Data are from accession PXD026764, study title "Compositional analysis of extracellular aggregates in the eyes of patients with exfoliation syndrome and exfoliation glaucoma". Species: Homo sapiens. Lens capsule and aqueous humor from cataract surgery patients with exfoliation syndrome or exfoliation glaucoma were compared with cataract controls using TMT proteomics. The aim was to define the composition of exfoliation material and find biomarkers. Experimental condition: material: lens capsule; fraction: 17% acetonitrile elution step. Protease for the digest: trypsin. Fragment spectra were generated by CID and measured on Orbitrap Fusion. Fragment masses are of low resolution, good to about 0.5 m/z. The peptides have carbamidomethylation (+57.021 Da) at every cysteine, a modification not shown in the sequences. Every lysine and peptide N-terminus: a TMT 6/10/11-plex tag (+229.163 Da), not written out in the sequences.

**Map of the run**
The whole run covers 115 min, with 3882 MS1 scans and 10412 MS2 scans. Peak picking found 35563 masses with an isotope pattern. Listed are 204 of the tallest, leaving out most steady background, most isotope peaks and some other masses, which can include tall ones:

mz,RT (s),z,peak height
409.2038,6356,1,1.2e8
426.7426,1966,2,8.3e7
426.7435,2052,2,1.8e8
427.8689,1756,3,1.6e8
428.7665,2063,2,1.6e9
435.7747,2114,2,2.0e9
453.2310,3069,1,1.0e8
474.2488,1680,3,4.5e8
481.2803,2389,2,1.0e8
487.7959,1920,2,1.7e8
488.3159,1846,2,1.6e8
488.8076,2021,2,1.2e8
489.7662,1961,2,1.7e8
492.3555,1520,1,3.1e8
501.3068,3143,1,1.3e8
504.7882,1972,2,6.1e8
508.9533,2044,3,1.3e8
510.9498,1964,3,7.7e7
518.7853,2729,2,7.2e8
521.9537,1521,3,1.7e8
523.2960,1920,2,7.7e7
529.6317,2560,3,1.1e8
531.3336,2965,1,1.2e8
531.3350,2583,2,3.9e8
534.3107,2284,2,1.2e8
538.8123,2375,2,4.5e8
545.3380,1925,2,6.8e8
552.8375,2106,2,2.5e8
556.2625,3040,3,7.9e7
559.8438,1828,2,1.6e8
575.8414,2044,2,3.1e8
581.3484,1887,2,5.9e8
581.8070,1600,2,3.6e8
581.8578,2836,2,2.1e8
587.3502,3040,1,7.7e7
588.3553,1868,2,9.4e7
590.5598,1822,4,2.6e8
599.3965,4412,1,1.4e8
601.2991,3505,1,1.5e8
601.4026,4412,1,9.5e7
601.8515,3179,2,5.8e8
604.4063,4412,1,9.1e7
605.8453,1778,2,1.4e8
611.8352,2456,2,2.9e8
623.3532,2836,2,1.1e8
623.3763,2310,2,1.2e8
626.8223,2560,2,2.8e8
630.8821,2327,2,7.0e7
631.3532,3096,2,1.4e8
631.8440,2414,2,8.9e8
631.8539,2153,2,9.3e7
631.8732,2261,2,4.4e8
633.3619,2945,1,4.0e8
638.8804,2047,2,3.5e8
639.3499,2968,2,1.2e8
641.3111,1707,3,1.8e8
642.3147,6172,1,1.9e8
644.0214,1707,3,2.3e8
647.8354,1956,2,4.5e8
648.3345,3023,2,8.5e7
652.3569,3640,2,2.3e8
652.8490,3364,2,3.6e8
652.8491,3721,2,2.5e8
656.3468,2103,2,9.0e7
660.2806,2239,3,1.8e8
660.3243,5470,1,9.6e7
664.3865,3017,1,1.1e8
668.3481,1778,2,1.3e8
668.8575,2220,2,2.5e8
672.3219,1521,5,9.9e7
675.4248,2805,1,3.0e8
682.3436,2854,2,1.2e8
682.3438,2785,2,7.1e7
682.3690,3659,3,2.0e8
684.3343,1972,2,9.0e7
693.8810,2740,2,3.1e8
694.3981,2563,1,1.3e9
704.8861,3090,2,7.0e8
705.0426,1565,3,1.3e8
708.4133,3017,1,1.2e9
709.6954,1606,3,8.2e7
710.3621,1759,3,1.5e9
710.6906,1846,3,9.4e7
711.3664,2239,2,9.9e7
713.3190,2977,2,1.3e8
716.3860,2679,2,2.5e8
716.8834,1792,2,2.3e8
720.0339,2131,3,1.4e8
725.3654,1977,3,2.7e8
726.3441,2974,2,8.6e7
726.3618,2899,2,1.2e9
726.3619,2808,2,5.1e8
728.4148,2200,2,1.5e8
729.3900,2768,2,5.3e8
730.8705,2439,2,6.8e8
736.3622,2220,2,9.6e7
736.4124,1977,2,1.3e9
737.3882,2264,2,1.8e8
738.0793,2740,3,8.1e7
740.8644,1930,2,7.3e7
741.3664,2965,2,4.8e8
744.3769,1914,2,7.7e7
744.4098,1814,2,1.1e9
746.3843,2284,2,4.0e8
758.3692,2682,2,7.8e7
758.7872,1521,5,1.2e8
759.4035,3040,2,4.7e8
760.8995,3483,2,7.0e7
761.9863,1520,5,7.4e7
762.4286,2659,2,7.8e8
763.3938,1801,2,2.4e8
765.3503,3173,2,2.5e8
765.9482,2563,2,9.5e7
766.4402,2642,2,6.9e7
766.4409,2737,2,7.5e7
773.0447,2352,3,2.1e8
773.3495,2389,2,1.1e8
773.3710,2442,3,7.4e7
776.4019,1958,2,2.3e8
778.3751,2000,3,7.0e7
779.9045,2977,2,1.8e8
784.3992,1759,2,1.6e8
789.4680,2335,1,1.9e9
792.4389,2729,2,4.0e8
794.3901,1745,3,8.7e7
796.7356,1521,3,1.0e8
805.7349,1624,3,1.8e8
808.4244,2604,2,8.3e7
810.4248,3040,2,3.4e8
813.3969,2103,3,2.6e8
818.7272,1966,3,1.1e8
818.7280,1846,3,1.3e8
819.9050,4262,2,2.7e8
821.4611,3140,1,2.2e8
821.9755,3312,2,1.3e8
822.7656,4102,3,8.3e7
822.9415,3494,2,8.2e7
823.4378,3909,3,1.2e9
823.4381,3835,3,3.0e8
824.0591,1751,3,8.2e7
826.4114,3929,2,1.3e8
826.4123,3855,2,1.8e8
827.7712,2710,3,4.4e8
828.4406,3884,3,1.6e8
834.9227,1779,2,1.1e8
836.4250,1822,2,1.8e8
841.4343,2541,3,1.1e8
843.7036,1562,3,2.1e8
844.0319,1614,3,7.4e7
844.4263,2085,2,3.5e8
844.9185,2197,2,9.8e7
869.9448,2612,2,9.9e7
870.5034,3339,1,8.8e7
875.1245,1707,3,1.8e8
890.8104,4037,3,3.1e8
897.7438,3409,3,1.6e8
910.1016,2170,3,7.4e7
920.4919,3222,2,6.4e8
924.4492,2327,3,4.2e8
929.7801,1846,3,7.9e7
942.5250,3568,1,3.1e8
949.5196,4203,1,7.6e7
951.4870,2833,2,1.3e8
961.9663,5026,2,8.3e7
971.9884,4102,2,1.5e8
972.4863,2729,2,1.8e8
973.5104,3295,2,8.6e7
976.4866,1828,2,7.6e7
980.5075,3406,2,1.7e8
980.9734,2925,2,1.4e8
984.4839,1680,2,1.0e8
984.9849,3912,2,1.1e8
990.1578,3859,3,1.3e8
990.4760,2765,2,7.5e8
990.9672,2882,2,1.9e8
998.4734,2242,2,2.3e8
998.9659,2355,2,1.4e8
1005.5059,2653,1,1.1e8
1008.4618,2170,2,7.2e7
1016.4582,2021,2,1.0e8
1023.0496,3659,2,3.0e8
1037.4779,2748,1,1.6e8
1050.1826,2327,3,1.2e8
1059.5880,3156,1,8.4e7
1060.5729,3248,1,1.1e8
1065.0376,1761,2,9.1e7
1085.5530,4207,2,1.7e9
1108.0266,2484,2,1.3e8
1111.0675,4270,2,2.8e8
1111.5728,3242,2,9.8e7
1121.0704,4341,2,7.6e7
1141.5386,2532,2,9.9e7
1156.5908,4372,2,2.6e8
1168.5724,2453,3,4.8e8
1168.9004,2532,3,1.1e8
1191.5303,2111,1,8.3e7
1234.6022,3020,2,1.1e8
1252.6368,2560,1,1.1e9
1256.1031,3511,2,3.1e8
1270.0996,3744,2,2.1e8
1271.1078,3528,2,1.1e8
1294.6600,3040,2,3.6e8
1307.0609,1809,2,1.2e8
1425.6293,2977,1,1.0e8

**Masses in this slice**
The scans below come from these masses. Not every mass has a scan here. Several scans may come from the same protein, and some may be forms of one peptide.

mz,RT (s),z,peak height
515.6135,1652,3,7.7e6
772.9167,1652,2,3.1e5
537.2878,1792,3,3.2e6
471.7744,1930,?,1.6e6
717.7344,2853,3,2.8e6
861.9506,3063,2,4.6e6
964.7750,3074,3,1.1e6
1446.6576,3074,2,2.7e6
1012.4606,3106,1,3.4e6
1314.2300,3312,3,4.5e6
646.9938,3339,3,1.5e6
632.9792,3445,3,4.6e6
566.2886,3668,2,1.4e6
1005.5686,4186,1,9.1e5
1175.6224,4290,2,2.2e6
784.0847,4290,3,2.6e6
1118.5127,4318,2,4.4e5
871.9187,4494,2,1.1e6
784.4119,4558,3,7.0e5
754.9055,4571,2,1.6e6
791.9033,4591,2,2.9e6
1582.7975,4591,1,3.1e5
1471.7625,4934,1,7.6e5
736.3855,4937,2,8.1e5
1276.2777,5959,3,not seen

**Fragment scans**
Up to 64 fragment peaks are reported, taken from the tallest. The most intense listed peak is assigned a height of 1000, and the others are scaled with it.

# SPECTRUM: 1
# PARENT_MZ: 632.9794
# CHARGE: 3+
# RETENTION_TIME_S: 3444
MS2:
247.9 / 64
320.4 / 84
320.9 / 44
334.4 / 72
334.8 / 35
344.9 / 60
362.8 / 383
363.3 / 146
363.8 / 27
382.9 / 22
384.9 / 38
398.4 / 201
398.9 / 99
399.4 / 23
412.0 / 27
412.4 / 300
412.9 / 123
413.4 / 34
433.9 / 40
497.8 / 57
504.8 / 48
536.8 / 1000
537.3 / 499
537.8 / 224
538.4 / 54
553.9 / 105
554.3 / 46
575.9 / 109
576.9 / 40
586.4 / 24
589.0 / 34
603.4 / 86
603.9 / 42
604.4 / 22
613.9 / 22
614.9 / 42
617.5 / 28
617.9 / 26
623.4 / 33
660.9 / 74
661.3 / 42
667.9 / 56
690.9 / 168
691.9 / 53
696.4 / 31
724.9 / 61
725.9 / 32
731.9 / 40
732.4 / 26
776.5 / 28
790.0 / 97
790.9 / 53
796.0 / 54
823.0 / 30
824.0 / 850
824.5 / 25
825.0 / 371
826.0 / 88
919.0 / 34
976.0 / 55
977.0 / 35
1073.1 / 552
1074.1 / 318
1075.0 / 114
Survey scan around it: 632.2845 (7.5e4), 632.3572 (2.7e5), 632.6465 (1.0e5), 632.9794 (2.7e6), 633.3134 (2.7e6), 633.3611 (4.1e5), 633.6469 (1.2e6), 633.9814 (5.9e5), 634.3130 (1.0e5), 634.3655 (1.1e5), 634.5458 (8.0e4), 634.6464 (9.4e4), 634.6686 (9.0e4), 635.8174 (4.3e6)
Putative peptide: DWHGVPGQ[+0.9840]VDAAMAGR
Match confidence: fairly confident, 90%
Other contenders: none
From: Vitronectin (VTN, P04004)
Fragment annotation: 433.9 -> y4 | 504.8 -> y5 | 575.9 -> y6 | 690.9 -> y7 | 790.0 -> y8 | 919.0 -> y9 | 976.0 -> y10 | 1073.1 -> y11 | 536.8 -> y11²⁺ | 586.4 -> y12²⁺ | 776.5 -> y15²⁺ | 344.9 -> b1 | 667.9 -> b3 | 724.9 -> b4 | 362.8 -> b4²⁺ | 824.0 -> b5 | 412.4 -> b5²⁺ | 553.9 -> b8²⁺ | 603.4 -> b9²⁺ | 731.9 -> b12²⁺ | 576.9 -> y6+i | 691.9 -> y7+i | 725.9 -> b4+i | 790.9 -> y8+i | 977.0 -> y10+i | 1074.1 -> y11+i

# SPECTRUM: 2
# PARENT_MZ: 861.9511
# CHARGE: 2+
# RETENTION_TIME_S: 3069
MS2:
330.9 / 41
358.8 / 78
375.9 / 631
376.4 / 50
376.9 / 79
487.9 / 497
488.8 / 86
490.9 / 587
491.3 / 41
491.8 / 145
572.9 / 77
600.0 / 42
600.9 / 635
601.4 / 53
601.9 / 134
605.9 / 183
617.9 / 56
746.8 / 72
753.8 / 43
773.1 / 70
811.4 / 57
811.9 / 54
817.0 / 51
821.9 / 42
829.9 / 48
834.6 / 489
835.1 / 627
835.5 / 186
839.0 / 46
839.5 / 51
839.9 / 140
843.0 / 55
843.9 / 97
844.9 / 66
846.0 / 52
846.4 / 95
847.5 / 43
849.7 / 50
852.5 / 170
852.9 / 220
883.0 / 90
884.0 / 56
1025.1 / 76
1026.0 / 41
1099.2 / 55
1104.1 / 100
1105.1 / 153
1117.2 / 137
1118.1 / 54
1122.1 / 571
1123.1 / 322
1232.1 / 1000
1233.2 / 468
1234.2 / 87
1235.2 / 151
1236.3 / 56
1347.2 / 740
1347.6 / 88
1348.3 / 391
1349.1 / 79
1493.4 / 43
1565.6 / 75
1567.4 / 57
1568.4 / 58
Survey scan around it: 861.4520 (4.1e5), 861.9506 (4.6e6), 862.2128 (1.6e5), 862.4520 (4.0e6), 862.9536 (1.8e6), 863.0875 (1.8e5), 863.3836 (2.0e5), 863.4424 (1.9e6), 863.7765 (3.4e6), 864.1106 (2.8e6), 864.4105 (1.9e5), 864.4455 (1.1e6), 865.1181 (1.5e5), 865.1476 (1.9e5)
Putative peptide: EELPGQSFDN[+0.9840]K
Match confidence: confident, 98%
Other contenders: none
From: a variant or close relative of Chordin-like protein 1 (CHRDL1, Q9BU40)
Fragment annotation: 375.9 -> y1 | 490.9 -> y2 | 605.9 -> y3 | 839.9 -> y5 | 1025.1 -> y7 | 1122.1 -> y8 | 1235.2 -> y9 | 617.9 -> y9²⁺ | 487.9 -> b2 | 600.9 -> b3 | 883.0 -> b6 | 1117.2 -> b8 | 1232.1 -> b9 | 1347.2 -> b10 | 1104.1 -> y8-H2O | 1105.1 -> y8-NH3 | 1099.2 -> b8-H2O | 330.9 -> a1 | 572.9 -> a3 | 852.5 -> parent-H2O²⁺ | 488.8 -> b2+i | 884.0 -> b6+i | 1026.0 -> y7+i | 1118.1 -> b8+i | 1123.1 -> y8+i | 1233.2 -> b9+i | 1236.3 -> y9+i

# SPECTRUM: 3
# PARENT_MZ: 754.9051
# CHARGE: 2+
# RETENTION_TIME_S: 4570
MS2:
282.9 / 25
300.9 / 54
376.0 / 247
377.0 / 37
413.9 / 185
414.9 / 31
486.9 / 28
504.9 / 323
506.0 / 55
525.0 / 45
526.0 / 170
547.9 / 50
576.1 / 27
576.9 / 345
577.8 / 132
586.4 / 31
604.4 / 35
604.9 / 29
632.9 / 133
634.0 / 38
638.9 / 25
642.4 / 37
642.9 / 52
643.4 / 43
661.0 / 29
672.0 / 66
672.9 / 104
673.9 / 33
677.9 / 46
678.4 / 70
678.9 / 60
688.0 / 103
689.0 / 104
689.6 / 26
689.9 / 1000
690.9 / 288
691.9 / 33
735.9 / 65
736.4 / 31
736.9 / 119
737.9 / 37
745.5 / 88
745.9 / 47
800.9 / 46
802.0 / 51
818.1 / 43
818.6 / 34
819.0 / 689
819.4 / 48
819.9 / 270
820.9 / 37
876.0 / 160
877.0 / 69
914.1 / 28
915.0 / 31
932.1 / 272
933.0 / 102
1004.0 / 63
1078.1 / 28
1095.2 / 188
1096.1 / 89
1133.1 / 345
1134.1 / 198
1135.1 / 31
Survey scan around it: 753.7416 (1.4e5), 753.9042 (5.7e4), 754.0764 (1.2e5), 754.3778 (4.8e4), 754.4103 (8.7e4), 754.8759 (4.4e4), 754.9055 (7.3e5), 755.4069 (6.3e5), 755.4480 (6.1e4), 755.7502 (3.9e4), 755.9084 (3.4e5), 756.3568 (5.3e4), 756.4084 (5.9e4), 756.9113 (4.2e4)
Putative peptide: AEM[+15.9949]LQN[+0.9840]EAK
Match confidence: fairly confident, 85%
Other contenders: none
From: Laminin subunit beta-1 (LAMB1, P07942)
Fragment annotation: 376.0 -> y1 | 576.1 -> y3 | 819.0 -> y5 | 932.1 -> y6 | 604.4 -> y8²⁺ | 300.9 -> b1 | 576.9 -> b3 | 689.9 -> b4 | 818.1 -> b5 | 1133.1 -> b8 | 802.0 -> y5-NH3 | 914.1 -> y6-H2O | 672.0 -> b4-H2O | 672.9 -> y4-H2O or b4-NH3 | 745.5 -> parent-H2O²⁺ | 377.0 -> y1+i | 577.8 -> b3+i | 690.9 -> b4+i | 1134.1 -> b8+i

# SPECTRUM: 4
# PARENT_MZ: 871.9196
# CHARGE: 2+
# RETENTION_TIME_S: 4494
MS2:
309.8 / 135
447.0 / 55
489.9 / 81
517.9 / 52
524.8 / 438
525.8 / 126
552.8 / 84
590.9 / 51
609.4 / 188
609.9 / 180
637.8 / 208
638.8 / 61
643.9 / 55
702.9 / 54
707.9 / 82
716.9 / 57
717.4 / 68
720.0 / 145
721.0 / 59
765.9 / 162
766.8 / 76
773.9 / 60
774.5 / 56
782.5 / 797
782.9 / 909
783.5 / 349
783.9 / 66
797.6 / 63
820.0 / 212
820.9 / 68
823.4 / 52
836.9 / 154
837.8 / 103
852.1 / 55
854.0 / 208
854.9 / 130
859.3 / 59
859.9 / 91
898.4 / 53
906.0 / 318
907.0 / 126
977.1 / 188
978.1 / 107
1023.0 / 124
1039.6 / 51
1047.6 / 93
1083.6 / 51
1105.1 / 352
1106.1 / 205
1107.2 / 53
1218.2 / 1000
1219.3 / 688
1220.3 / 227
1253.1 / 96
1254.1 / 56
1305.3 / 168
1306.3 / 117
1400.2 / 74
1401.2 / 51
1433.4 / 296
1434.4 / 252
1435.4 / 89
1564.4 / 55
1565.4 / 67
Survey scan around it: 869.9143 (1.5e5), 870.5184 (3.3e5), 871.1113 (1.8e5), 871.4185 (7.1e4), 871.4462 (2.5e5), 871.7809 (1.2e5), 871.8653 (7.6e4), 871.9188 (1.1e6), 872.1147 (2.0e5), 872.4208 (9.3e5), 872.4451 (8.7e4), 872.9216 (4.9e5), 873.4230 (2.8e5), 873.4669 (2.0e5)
Putative peptide: IFTEGEAQISQMC
Match confidence: confident, 99%
Other contenders: none
From: Chordin-like protein 1 (CHRDL1, Q9BU40)
Fragment annotation: 309.8 -> y2 | 524.8 -> y4 | 637.8 -> y5 | 765.9 -> y6 | 836.9 -> y7 | 1023.0 -> y9 | 1253.1 -> y11 | 1400.2 -> y12 | 489.9 -> b2 | 590.9 -> b3 | 720.0 -> b4 | 906.0 -> b6 | 977.1 -> b7 | 1105.1 -> b8 | 1218.2 -> b9 | 1305.3 -> b10 | 1433.4 -> b11 | 1564.4 -> b12 | 820.0 -> y7-NH3 | 525.8 -> y4+i | 638.8 -> y5+i | 721.0 -> b4+i | 766.8 -> y6+i | 820.9 -> y7-NH3+i | 837.8 -> y7+i | 907.0 -> b6+i | 978.1 -> b7+i | 1106.1 -> b8+i | 1219.3 -> b9+i | 1254.1 -> y11+i | 1306.3 -> b10+i | 1401.2 -> y12+i | 1434.4 -> b11+i

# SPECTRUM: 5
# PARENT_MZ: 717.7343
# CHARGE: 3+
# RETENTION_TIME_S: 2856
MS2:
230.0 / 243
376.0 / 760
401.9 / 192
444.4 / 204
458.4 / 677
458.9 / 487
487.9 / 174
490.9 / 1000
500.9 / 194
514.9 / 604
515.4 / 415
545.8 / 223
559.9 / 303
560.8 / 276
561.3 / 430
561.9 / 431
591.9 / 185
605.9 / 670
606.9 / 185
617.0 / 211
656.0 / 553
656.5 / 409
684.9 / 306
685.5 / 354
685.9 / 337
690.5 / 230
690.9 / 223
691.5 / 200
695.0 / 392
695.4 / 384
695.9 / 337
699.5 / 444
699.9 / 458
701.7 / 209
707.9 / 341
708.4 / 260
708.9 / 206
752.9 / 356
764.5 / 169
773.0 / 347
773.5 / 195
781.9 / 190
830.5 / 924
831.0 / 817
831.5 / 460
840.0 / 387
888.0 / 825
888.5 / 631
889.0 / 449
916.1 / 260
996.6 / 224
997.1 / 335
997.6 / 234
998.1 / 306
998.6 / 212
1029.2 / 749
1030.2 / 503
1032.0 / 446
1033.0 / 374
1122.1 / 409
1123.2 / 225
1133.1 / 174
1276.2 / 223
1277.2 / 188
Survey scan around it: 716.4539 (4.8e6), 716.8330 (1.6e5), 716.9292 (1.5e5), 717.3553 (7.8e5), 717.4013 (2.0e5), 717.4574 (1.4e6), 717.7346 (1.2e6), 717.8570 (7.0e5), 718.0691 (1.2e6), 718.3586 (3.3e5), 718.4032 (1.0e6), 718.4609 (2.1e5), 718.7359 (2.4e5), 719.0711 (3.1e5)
Relative to scan 2, this peptide measures about 428.29 Da heavier. Recurring here: that scan's y1, y2, y3, y5 and y8. Moved by the same mass: that scan's b2 to 916.1 (b4 here), b3 to 1029.2 (b5 here).
Putative peptide: AKEELPGQSFDN[+0.9840]K
Match confidence: confident, 99%
Other contenders: none
From: a variant or close relative of Chordin-like protein 1 (CHRDL1, Q9BU40)
Fragment annotation: 376.0 -> y1 | 490.9 -> y2 | 605.9 -> y3 | 752.9 -> y4 | 840.0 -> y5 | 1122.1 -> y8 | 561.9 -> y8²⁺ | 916.1 -> b4 | 458.4 -> b4²⁺ | 1029.2 -> b5 | 514.9 -> b5²⁺ | 591.9 -> b7²⁺ | 656.0 -> b8²⁺ | 699.9 -> b9²⁺ | 773.0 -> b10²⁺ | 830.5 -> b11²⁺ | 888.0 -> b12²⁺ | 690.5 -> b9-H2O²⁺ | 764.5 -> b10-H2O²⁺ or b10-NH3²⁺ | 606.9 -> y3+i | 1030.2 -> b5+i | 1123.2 -> y8+i

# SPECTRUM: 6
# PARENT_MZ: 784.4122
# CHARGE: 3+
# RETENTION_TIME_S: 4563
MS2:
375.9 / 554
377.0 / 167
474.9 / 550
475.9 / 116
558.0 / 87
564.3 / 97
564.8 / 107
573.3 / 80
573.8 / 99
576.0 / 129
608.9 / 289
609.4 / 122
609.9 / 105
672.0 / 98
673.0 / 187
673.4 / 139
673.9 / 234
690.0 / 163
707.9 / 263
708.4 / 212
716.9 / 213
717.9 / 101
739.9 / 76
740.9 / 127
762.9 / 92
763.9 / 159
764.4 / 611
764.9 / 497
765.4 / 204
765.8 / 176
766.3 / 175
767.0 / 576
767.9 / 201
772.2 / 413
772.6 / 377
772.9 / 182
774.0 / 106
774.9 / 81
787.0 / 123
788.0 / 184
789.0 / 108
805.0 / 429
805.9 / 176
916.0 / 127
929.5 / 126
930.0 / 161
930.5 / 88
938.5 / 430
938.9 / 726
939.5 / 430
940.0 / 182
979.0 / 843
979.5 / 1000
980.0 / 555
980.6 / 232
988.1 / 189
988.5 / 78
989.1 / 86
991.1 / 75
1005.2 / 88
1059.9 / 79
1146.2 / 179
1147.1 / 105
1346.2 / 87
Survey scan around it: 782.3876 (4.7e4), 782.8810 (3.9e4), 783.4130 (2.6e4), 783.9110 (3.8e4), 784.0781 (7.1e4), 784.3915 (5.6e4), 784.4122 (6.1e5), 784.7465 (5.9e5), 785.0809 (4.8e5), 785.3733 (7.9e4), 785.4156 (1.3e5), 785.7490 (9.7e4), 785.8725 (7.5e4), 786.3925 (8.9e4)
Putative peptide: ELDSLQ[+0.9840]TEAESLDNTVK
Match confidence: tentative, 50%
Other contenders: ELDSLQTEAESLDN[+0.9840]TVK, doubtful, 10%; ELDSLQTEAESLDNTVK selected as M+1, doubtful, 5%
From: Laminin subunit beta-1 (LAMB1, P07942), if the peptide is right
Fragment annotation (top candidate): 375.9 -> y1 | 474.9 -> y2 | 576.0 -> y3 | 690.0 -> y4 | 805.0 -> y5 | 1005.2 -> y7 | 787.0 -> b5 | 1146.2 -> b8 | 573.8 -> b8²⁺ | 608.9 -> b9²⁺ | 1346.2 -> b10 | 673.4 -> b10²⁺ | 716.9 -> b11²⁺ | 938.9 -> b15²⁺ | 558.0 -> y3-H2O | 788.0 -> y5-NH3 | 979.0 -> b16-H2O²⁺ | 377.0 -> y1+i | 475.9 -> y2+i | 789.0 -> y5-NH3+i | 805.9 -> y5+i | 1147.1 -> b8+i

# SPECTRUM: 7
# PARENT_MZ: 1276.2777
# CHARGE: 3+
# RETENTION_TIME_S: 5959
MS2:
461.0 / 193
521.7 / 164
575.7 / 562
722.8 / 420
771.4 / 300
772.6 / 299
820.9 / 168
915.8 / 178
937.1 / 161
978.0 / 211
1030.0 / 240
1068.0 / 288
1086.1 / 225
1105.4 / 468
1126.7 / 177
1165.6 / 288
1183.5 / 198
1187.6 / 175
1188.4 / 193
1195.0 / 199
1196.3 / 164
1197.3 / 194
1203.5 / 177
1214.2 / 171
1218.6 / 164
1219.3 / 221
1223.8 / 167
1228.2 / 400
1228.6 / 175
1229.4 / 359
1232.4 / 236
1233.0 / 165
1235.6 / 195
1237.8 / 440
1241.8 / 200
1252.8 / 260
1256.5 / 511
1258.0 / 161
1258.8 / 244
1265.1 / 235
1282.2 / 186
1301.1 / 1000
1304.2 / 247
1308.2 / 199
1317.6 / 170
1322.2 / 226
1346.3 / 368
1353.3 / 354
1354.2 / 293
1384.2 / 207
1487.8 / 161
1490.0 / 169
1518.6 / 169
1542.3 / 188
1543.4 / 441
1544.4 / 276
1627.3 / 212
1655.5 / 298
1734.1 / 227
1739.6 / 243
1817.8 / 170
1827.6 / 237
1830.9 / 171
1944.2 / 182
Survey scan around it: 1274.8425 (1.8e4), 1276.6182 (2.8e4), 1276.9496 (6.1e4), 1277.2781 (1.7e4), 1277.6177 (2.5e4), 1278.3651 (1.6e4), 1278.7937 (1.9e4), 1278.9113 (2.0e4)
Putative peptide: QADEDIQGTQN[+0.9840]LLTSIESETAASEETLFNASQR
Match confidence: doubtful, 15%
Other contenders: QADEDIQGTQNLLTSIESETAASEETLFN[+0.9840]ASQR, doubtful, 15%; Q[+0.9840]ADEDIQGTQNLLTSIESETAASEETLFNASQR, doubtful, 5%; QADEDIQ[+0.9840]GTQNLLTSIESETAASEETLFNASQR, doubtful, 5%
From: Laminin subunit beta-1 (LAMB1, P07942), if the peptide is right
Fragment annotation (top candidate): 575.7 -> y5 | 722.8 -> y6 | 1195.0 -> y10 | 1256.5 -> y23²⁺ | 1317.6 -> b23²⁺ | 1265.1 -> b22-H2O²⁺

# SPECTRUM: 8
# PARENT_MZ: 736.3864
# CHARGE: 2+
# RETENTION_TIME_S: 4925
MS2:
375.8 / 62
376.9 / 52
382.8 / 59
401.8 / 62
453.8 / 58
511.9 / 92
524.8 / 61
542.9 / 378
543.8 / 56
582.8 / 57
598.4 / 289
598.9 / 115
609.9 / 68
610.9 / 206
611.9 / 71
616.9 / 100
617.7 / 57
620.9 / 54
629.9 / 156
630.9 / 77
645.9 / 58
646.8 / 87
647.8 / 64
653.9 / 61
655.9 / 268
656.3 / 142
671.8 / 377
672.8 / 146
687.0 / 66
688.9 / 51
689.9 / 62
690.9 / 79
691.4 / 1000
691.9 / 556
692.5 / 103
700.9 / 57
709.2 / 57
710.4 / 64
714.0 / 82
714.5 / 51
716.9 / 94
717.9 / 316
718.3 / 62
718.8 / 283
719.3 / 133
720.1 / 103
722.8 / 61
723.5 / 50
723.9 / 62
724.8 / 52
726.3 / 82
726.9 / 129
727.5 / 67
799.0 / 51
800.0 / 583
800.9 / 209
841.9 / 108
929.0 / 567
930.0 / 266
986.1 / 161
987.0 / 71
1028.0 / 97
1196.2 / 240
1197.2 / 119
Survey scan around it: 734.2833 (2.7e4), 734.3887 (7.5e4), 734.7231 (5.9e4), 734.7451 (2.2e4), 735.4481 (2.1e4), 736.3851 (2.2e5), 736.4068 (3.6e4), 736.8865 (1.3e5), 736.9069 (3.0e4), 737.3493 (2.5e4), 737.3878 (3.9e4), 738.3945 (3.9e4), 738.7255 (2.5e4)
Putative peptide: DVWGIEGPIDAA
Match confidence: confident, 99%
Other contenders: none
From: Vitronectin (VTN, P04004)
Fragment annotation: 542.9 -> y6 | 671.8 -> y7 | 1028.0 -> y10 | 629.9 -> b3 | 687.0 -> b4 | 800.0 -> b5 | 929.0 -> b6 | 986.1 -> b7 | 1196.2 -> b9 | 524.8 -> y6-H2O | 653.9 -> y7-H2O | 726.9 -> parent-H2O²⁺ | 543.8 -> y6+i | 630.9 -> b3+i | 672.8 -> y7+i | 800.9 -> b5+i | 930.0 -> b6+i | 987.0 -> b7+i | 1197.2 -> b9+i

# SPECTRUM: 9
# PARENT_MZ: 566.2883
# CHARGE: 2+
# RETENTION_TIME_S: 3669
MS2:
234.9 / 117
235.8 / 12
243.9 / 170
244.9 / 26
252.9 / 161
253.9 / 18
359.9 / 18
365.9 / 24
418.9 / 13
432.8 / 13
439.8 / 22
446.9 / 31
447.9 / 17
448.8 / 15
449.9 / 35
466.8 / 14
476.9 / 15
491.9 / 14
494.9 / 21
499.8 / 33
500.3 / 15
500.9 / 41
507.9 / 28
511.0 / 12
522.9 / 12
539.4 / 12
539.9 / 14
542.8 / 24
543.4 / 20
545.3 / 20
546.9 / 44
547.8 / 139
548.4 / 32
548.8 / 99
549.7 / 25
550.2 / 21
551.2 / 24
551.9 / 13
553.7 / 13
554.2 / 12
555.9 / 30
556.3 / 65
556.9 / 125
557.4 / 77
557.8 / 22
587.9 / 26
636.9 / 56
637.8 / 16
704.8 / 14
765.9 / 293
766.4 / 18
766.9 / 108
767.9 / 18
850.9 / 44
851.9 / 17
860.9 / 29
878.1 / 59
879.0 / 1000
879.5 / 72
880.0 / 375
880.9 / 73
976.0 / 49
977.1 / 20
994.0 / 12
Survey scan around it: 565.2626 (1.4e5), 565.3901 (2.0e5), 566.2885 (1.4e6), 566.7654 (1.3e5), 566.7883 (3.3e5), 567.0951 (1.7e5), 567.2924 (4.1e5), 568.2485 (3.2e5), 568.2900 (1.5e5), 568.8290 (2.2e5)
Putative peptide: MFEELPH
Match confidence: tentative, 40%
Other contenders: none
From: Chordin-like protein 1 (CHRDL1, Q9BU40), if the peptide is right
Fragment annotation: 252.9 -> y2 | 365.9 -> y3 | 494.9 -> y4 | 507.9 -> b2 | 636.9 -> b3 | 765.9 -> b4 | 879.0 -> b5 | 976.0 -> b6 | 234.9 -> y2-H2O | 556.9 -> parent-H2O²⁺ | 637.8 -> b3+i | 977.1 -> b6+i

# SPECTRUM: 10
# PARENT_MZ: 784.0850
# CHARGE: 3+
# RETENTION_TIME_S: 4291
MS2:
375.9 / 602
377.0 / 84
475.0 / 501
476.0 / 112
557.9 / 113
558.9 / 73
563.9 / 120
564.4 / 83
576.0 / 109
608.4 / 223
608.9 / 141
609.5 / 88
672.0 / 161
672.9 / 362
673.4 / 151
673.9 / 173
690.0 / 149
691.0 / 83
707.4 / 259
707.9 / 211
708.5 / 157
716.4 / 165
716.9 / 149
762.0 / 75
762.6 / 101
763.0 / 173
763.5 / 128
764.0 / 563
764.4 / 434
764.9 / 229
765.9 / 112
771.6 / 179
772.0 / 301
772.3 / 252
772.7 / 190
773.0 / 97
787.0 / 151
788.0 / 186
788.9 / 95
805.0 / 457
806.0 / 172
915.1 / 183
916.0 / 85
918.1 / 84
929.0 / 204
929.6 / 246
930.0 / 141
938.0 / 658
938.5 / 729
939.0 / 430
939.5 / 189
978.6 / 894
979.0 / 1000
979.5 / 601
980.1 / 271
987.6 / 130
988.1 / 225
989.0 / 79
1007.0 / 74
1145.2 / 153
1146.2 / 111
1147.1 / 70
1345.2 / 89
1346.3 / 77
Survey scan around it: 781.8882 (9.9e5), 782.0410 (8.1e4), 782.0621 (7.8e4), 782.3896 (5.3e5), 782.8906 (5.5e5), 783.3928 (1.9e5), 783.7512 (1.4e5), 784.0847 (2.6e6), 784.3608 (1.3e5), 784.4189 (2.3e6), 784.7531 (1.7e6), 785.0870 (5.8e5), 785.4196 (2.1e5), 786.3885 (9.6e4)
Putative peptide: ELDSLQTEAESLDNTVK
Match confidence: confident, 99%
Other contenders: none
From: Laminin subunit beta-1 (LAMB1, P07942)
Fragment annotation: 375.9 -> y1 | 475.0 -> y2 | 576.0 -> y3 | 690.0 -> y4 | 805.0 -> y5 | 918.1 -> y6 | 915.1 -> b6 | 1145.2 -> b8 | 608.9 -> b9²⁺ | 1345.2 -> b10 | 672.9 -> b10²⁺ | 716.4 -> b11²⁺ | 938.5 -> b15²⁺ | 764.0 -> b12-H2O²⁺ | 979.0 -> b16-H2O²⁺ | 787.0 -> b5 or y5-H2O | 377.0 -> y1+i | 476.0 -> y2+i | 691.0 -> y4+i | 806.0 -> y5+i | 916.0 -> b6+i | 1146.2 -> b8+i | 1346.3 -> b10+i

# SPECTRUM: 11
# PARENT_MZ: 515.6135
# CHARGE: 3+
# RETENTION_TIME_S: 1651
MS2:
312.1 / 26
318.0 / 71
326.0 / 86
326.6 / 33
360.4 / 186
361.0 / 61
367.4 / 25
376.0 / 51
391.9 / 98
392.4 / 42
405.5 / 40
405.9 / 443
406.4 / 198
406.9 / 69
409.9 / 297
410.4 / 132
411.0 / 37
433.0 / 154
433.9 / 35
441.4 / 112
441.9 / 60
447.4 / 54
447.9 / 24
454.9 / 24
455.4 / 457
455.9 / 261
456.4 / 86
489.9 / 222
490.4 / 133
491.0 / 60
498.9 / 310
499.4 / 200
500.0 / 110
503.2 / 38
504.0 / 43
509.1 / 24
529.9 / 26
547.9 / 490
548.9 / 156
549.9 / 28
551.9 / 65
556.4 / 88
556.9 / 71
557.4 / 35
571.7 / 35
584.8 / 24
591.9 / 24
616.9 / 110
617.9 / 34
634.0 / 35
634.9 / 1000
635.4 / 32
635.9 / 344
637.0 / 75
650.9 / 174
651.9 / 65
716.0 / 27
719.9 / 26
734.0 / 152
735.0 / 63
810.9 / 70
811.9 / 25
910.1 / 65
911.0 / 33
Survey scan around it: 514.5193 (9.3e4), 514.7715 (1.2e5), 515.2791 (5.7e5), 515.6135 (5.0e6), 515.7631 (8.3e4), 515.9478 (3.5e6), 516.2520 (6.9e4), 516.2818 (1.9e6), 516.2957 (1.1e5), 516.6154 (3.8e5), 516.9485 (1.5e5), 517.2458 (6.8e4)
Putative peptide: HGQVCVSN[+0.9840]GK
Match confidence: confident, 98%
Other contenders: none
From: Chordin-like protein 1 (CHRDL1, Q9BU40)
Fragment annotation: 376.0 -> y1 | 433.0 -> y2 | 547.9 -> y3 | 634.9 -> y4 | 734.0 -> y5 | 367.4 -> y5²⁺ | 551.9 -> b3 | 650.9 -> b4 | 326.0 -> b4²⁺ | 810.9 -> b5 | 405.9 -> b5²⁺ | 910.1 -> b6 | 455.4 -> b6²⁺ | 498.9 -> b7²⁺ | 556.4 -> b8²⁺ | 616.9 -> y4-H2O | 489.9 -> b7-H2O²⁺ | 433.9 -> y2+i | 548.9 -> y3+i | 617.9 -> y4-H2O+i | 651.9 -> b4+i | 735.0 -> y5+i | 811.9 -> b5+i | 911.0 -> b6+i

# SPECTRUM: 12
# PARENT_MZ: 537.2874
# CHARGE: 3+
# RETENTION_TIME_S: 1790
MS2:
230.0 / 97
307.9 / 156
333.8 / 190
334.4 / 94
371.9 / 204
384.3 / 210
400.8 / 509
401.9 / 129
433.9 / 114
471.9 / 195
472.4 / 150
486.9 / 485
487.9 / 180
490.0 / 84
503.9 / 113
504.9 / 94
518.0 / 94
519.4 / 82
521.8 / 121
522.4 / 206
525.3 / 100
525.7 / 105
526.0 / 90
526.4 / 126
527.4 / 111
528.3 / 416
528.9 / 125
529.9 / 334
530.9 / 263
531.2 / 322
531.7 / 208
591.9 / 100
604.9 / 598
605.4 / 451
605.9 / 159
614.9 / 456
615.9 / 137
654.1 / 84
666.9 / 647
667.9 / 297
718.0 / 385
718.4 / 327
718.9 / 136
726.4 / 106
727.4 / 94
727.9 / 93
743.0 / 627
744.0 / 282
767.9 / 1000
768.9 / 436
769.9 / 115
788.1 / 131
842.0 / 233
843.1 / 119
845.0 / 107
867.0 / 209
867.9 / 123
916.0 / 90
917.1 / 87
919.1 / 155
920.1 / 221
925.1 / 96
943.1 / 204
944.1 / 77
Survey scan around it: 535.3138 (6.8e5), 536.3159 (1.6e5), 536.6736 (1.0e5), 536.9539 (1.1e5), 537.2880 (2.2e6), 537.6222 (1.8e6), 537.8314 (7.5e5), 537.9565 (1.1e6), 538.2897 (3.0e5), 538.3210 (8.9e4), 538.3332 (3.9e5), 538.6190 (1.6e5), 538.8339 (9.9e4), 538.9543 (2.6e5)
Putative peptide: GSIQQVTHEPER
Match confidence: confident, 99%
Other contenders: none
From: Meteorin-like protein (METRNL, Q641Q3)
Fragment annotation: 400.8 -> y3 | 529.9 -> y4 | 666.9 -> y5 | 767.9 -> y6 | 384.3 -> y6²⁺ | 867.0 -> y7 | 433.9 -> y7²⁺ | 486.9 -> b3 | 614.9 -> b4 | 743.0 -> b5 | 842.0 -> b6 | 943.1 -> b7 | 471.9 -> b7²⁺ | 604.9 -> b9²⁺ | 718.0 -> b11²⁺ | 531.2 -> parent-H2O³⁺ | 401.9 -> y3+i | 487.9 -> b3+i | 615.9 -> b4+i | 667.9 -> y5+i | 744.0 -> b5+i | 768.9 -> y6+i | 843.1 -> b6+i | 867.9 -> y7+i | 944.1 -> b7+i

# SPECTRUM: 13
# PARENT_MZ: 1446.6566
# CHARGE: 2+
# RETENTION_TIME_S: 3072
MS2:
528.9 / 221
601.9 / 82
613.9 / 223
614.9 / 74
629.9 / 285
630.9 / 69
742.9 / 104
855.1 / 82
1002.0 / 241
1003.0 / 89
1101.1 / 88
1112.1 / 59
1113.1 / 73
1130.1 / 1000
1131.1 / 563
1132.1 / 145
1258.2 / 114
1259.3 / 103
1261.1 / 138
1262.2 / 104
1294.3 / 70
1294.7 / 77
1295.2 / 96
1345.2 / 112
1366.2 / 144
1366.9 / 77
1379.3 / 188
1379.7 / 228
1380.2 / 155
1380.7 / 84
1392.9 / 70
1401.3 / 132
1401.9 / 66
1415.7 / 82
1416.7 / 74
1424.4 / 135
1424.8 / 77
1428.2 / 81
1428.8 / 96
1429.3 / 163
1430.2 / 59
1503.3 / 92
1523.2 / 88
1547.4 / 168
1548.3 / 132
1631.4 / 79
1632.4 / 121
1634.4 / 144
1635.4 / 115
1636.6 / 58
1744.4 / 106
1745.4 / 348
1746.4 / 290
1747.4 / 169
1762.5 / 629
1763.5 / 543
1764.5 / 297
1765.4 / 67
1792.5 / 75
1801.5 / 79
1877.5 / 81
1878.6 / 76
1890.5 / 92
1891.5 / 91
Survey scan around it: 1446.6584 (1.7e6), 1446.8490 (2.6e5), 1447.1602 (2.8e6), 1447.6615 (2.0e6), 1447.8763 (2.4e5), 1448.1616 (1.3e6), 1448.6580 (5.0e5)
Putative peptide: GIETPQCDQSTGQCVCVEGVEGPR
Match confidence: confident, 99%
Other contenders: none
From: Laminin subunit beta-1 (LAMB1, P07942)
Fragment annotation: 613.9 -> y6 | 742.9 -> y7 | 1002.0 -> y9 | 1101.1 -> y10 | 1261.1 -> y11 | 1547.4 -> y14 | 1634.4 -> y15 | 1762.5 -> y16 | 1877.5 -> y17 | 528.9 -> b3 | 629.9 -> b4 | 855.1 -> b6 | 1130.1 -> b8 | 1258.2 -> b9 | 1345.2 -> b10 | 1503.3 -> b12 | 1631.4 -> b13 | 1890.5 -> b15 | 1744.4 -> y16-H2O | 1745.4 -> y16-NH3 | 1294.3 -> y23-H2O²⁺ | 1112.1 -> b8-H2O | 1113.1 -> b8-NH3 | 1429.3 -> b11-NH3 | 601.9 -> a4 | 1428.2 -> b11-H2O or y13-H2O | 614.9 -> y6+i | 630.9 -> b4+i | 1003.0 -> y9+i | 1131.1 -> b8+i | 1259.3 -> b9+i | 1262.2 -> y11+i | 1430.2 -> b11-NH3+i | 1548.3 -> y14+i | 1635.4 -> y15+i | 1746.4 -> y16-NH3+i | 1763.5 -> y16+i | 1878.6 -> y17+i | 1891.5 -> b15+i

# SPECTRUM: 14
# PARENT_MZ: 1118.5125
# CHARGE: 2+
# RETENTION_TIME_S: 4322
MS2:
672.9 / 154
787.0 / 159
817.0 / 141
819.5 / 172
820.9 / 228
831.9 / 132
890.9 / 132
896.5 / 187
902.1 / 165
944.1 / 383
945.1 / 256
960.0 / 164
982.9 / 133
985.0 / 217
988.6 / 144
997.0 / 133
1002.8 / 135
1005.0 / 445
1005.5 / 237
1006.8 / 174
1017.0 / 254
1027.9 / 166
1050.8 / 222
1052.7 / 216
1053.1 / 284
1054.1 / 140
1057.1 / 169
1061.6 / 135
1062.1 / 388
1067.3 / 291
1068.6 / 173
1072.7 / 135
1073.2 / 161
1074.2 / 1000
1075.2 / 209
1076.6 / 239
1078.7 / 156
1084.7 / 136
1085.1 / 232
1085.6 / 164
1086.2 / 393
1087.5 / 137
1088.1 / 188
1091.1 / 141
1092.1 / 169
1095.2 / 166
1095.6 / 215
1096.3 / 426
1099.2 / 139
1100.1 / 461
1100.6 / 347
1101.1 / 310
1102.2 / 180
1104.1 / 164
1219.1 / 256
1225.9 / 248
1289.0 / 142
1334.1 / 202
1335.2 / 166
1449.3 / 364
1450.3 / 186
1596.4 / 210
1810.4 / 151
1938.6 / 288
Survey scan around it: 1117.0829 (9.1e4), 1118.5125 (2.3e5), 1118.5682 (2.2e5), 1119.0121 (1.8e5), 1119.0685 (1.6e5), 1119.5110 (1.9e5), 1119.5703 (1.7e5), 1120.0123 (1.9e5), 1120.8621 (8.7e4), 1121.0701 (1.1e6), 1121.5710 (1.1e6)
Putative peptide: AGEWGTICDDDFTLQAAH
Match confidence: confident, 98%
Other contenders: none
From: Lysyl oxidase homolog 3 (LOXL3, P58215)
Fragment annotation: 787.0 -> y7 | 902.1 -> y8 | 1017.0 -> y9 | 672.9 -> b4 | 944.1 -> b7 | 1104.1 -> b8 | 1219.1 -> b9 | 1334.1 -> b10 | 1449.3 -> b11 | 1596.4 -> b12 | 1810.4 -> b14 | 1938.6 -> b15 | 1086.2 -> b8-H2O | 945.1 -> b7+i | 1335.2 -> b10+i | 1450.3 -> b11+i

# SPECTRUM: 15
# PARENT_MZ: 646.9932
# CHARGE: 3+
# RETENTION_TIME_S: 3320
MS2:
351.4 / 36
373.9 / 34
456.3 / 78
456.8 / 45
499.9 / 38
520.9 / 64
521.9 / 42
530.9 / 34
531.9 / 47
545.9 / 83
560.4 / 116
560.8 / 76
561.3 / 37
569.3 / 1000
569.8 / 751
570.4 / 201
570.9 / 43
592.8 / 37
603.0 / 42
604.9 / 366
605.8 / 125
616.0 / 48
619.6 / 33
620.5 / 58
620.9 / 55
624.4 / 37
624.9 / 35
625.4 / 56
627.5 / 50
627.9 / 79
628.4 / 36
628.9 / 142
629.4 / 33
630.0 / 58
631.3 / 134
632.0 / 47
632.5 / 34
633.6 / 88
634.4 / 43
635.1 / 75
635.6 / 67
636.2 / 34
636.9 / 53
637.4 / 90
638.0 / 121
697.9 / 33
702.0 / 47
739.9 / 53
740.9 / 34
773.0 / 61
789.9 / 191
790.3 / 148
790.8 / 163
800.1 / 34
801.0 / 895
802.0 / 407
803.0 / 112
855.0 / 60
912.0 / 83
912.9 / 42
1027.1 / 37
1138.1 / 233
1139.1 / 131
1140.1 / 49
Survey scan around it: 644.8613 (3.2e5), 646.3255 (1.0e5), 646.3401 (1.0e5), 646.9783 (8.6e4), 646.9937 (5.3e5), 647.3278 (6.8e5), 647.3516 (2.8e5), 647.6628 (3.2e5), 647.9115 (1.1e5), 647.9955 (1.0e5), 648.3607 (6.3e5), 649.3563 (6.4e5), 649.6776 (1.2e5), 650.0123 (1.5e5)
Putative peptide: VFEPVPEGDGHWQGR
Match confidence: confident, 98%
Other contenders: none
From: Meteorin-like protein (METRNL, Q641Q3)
Fragment annotation: 545.9 -> y4 | 739.9 -> y6 | 855.0 -> y7 | 912.0 -> y8 | 456.3 -> y8²⁺ | 520.9 -> y9²⁺ | 1138.1 -> y10 | 569.3 -> y10²⁺ | 604.9 -> b3 | 702.0 -> b4 | 801.0 -> b5 | 1027.1 -> b7 | 628.9 -> b10²⁺ | 789.9 -> b12²⁺ | 560.4 -> y10-H2O²⁺ | 605.8 -> b3+i | 802.0 -> b5+i | 912.9 -> y8+i | 1139.1 -> y10+i

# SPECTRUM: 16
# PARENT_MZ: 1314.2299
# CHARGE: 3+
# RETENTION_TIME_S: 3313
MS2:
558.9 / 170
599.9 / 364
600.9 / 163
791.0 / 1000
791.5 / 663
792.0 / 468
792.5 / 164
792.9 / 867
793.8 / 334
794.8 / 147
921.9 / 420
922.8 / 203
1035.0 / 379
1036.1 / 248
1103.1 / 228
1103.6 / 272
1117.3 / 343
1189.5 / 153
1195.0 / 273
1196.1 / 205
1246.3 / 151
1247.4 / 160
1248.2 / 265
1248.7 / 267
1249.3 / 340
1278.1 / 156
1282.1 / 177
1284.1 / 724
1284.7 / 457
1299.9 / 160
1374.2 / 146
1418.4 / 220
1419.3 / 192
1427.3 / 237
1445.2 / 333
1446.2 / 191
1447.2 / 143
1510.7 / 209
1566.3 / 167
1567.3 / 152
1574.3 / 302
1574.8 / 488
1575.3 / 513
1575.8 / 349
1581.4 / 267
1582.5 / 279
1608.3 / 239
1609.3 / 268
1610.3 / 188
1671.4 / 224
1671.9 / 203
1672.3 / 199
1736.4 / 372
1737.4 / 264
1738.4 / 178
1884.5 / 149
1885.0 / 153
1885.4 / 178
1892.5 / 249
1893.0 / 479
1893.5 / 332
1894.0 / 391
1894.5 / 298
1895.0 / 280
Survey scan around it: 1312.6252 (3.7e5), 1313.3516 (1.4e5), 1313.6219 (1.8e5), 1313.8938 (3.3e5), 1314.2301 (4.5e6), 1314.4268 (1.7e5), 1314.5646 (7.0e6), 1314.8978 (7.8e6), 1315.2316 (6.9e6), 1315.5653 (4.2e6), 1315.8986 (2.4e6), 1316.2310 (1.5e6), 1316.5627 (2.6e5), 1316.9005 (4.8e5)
Putative peptide: CQCDELCSYYQSCCTDYTAECKPQVTR
Match confidence: confident, 99%
Other contenders: none
From: Vitronectin (VTN, P04004)
Fragment annotation: 599.9 -> y5 | 1117.3 -> y7 | 558.9 -> y7²⁺ | 1246.3 -> y8 | 1418.4 -> y10 | 1581.4 -> y11 | 791.0 -> y11²⁺ | 1103.1 -> y16²⁺ | 1248.7 -> y18²⁺ | 1574.8 -> y23²⁺ | 792.9 -> b4 | 921.9 -> b5 | 1035.0 -> b6 | 1195.0 -> b7 | 1282.1 -> b8 | 1445.2 -> b9 | 1608.3 -> b10 | 1736.4 -> b11 | 1671.4 -> b22²⁺ | 1427.3 -> b9-H2O | 600.9 -> y5+i | 793.8 -> b4+i | 922.8 -> b5+i | 1036.1 -> b6+i | 1196.1 -> b7+i | 1419.3 -> y10+i | 1446.2 -> b9+i | 1582.5 -> y11+i | 1609.3 -> b10+i | 1737.4 -> b11+i

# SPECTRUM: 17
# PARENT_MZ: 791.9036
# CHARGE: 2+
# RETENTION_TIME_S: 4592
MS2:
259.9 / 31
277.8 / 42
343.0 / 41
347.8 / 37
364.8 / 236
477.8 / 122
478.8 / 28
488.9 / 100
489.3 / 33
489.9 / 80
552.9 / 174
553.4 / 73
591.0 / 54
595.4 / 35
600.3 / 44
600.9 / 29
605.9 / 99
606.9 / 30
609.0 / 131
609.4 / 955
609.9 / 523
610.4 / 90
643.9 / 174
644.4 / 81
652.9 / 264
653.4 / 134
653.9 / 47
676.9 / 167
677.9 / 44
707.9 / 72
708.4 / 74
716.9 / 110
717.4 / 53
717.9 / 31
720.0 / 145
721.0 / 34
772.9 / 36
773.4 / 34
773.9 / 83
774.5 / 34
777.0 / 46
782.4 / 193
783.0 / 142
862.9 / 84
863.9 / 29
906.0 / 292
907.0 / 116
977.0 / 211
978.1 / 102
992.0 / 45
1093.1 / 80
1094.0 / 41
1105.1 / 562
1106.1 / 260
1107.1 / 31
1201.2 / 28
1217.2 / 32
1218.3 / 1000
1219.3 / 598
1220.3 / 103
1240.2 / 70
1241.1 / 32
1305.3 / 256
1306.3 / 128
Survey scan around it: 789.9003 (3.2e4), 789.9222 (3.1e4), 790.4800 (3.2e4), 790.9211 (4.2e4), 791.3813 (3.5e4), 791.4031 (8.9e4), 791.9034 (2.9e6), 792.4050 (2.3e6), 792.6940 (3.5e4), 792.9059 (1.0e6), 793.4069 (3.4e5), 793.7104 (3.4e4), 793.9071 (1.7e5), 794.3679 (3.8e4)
Against scan 4, this peptide measures about 160.03 Da lighter. The peaks in common include that scan's b2, b3, b4, b6, b7, b8, b9 and b10. Shifted by that mass: that scan's y4 to 364.8 (y3 here), y5 to 477.8 (y4 here), y6 to 605.9 (y5 here), y7 to 676.9 (y6 here), y9 to 862.9 (y8 here).
Putative peptide: IFTEGEAQISQM
Match confidence: confident, 99%
Other contenders: none
From: Chordin-like protein 1 (CHRDL1, Q9BU40)
Fragment annotation: 277.8 -> y2 | 364.8 -> y3 | 477.8 -> y4 | 605.9 -> y5 | 676.9 -> y6 | 862.9 -> y8 | 992.0 -> y9 | 1093.1 -> y10 | 1240.2 -> y11 | 343.0 -> b1 | 489.9 -> b2 | 591.0 -> b3 | 720.0 -> b4 | 777.0 -> b5 | 906.0 -> b6 | 977.0 -> b7 | 1105.1 -> b8 | 1218.3 -> b9 | 1305.3 -> b10 | 347.8 -> y3-NH3 | 1201.2 -> b9-NH3 | 782.4 -> parent-H2O²⁺ | 478.8 -> y4+i | 606.9 -> y5+i | 677.9 -> y6+i | 721.0 -> b4+i | 863.9 -> y8+i | 907.0 -> b6+i | 978.1 -> b7+i | 1094.0 -> y10+i | 1106.1 -> b8+i | 1219.3 -> b9+i | 1241.1 -> y11+i | 1306.3 -> b10+i

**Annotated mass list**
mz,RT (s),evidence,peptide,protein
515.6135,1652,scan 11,HGQVCVSN[+0.9840]GK,CHRDL1
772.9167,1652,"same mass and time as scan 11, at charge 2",HGQVCVSN[+0.9840]GK,CHRDL1
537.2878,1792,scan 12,GSIQQVTHEPER,METRNL
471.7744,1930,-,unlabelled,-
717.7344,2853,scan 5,AKEELPGQSFDN[+0.9840]K,a variant or close relative of CHRDL1
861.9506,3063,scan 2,EELPGQSFDN[+0.9840]K,a variant or close relative of CHRDL1
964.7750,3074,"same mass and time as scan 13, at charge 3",GIETPQCDQSTGQCVCVEGVEGPR,LAMB1
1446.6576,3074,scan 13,GIETPQCDQSTGQCVCVEGVEGPR,LAMB1
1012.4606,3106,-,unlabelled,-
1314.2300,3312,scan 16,CQCDELCSYYQSCCTDYTAECKPQVTR,VTN
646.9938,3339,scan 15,VFEPVPEGDGHWQGR,METRNL
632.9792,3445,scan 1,DWHGVPGQ[+0.9840]VDAAMAGR,VTN
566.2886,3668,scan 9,MFEELPH (only a guess),"CHRDL1, if the peptide is right"
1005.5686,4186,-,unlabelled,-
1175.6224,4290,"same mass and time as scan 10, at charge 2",ELDSLQTEAESLDNTVK,LAMB1
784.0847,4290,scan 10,ELDSLQTEAESLDNTVK,LAMB1
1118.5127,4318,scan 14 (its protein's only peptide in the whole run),AGEWGTICDDDFTLQAAH,LOXL3 (rests on one peptide)
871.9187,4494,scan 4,IFTEGEAQISQMC,CHRDL1
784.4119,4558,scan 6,ELDSLQ[+0.9840]TEAESLDNTVK (uncertain),"LAMB1, if the peptide is right"
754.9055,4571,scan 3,AEM[+15.9949]LQN[+0.9840]EAK,LAMB1
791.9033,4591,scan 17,IFTEGEAQISQM,CHRDL1
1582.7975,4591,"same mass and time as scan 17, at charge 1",IFTEGEAQISQM,CHRDL1
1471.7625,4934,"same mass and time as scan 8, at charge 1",DVWGIEGPIDAA,VTN
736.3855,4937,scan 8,DVWGIEGPIDAA,VTN
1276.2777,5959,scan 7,QADEDIQGTQN[+0.9840]LLTSIESETAASEETLFNASQR (only a guess),"LAMB1, if the peptide is right"

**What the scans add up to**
- Scans 1, 8 and 16: 3 peptides of Vitronectin (VTN, P04004). These scans cover residues 38-64, 198-209 and 338-353 of its 478 residues.
- Scans 2, 4, 5, 11 and 17: 5 peptides of Chordin-like protein 1 (CHRDL1, Q9BU40) or of its close relatives. Scan 9 may belong here too.
- Scans 3, 10 and 13: 3 peptides of Laminin subunit beta-1 (LAMB1, P07942). These scans cover residues 1138-1161, 1284-1300 and 1719-1727 of its 1786 residues. Scans 6 and 7 may belong here too.
- Scans 12 and 15: 2 peptides of Meteorin-like protein (METRNL, Q641Q3). These scans cover residues 209-220 and 239-253 of its 311 residues.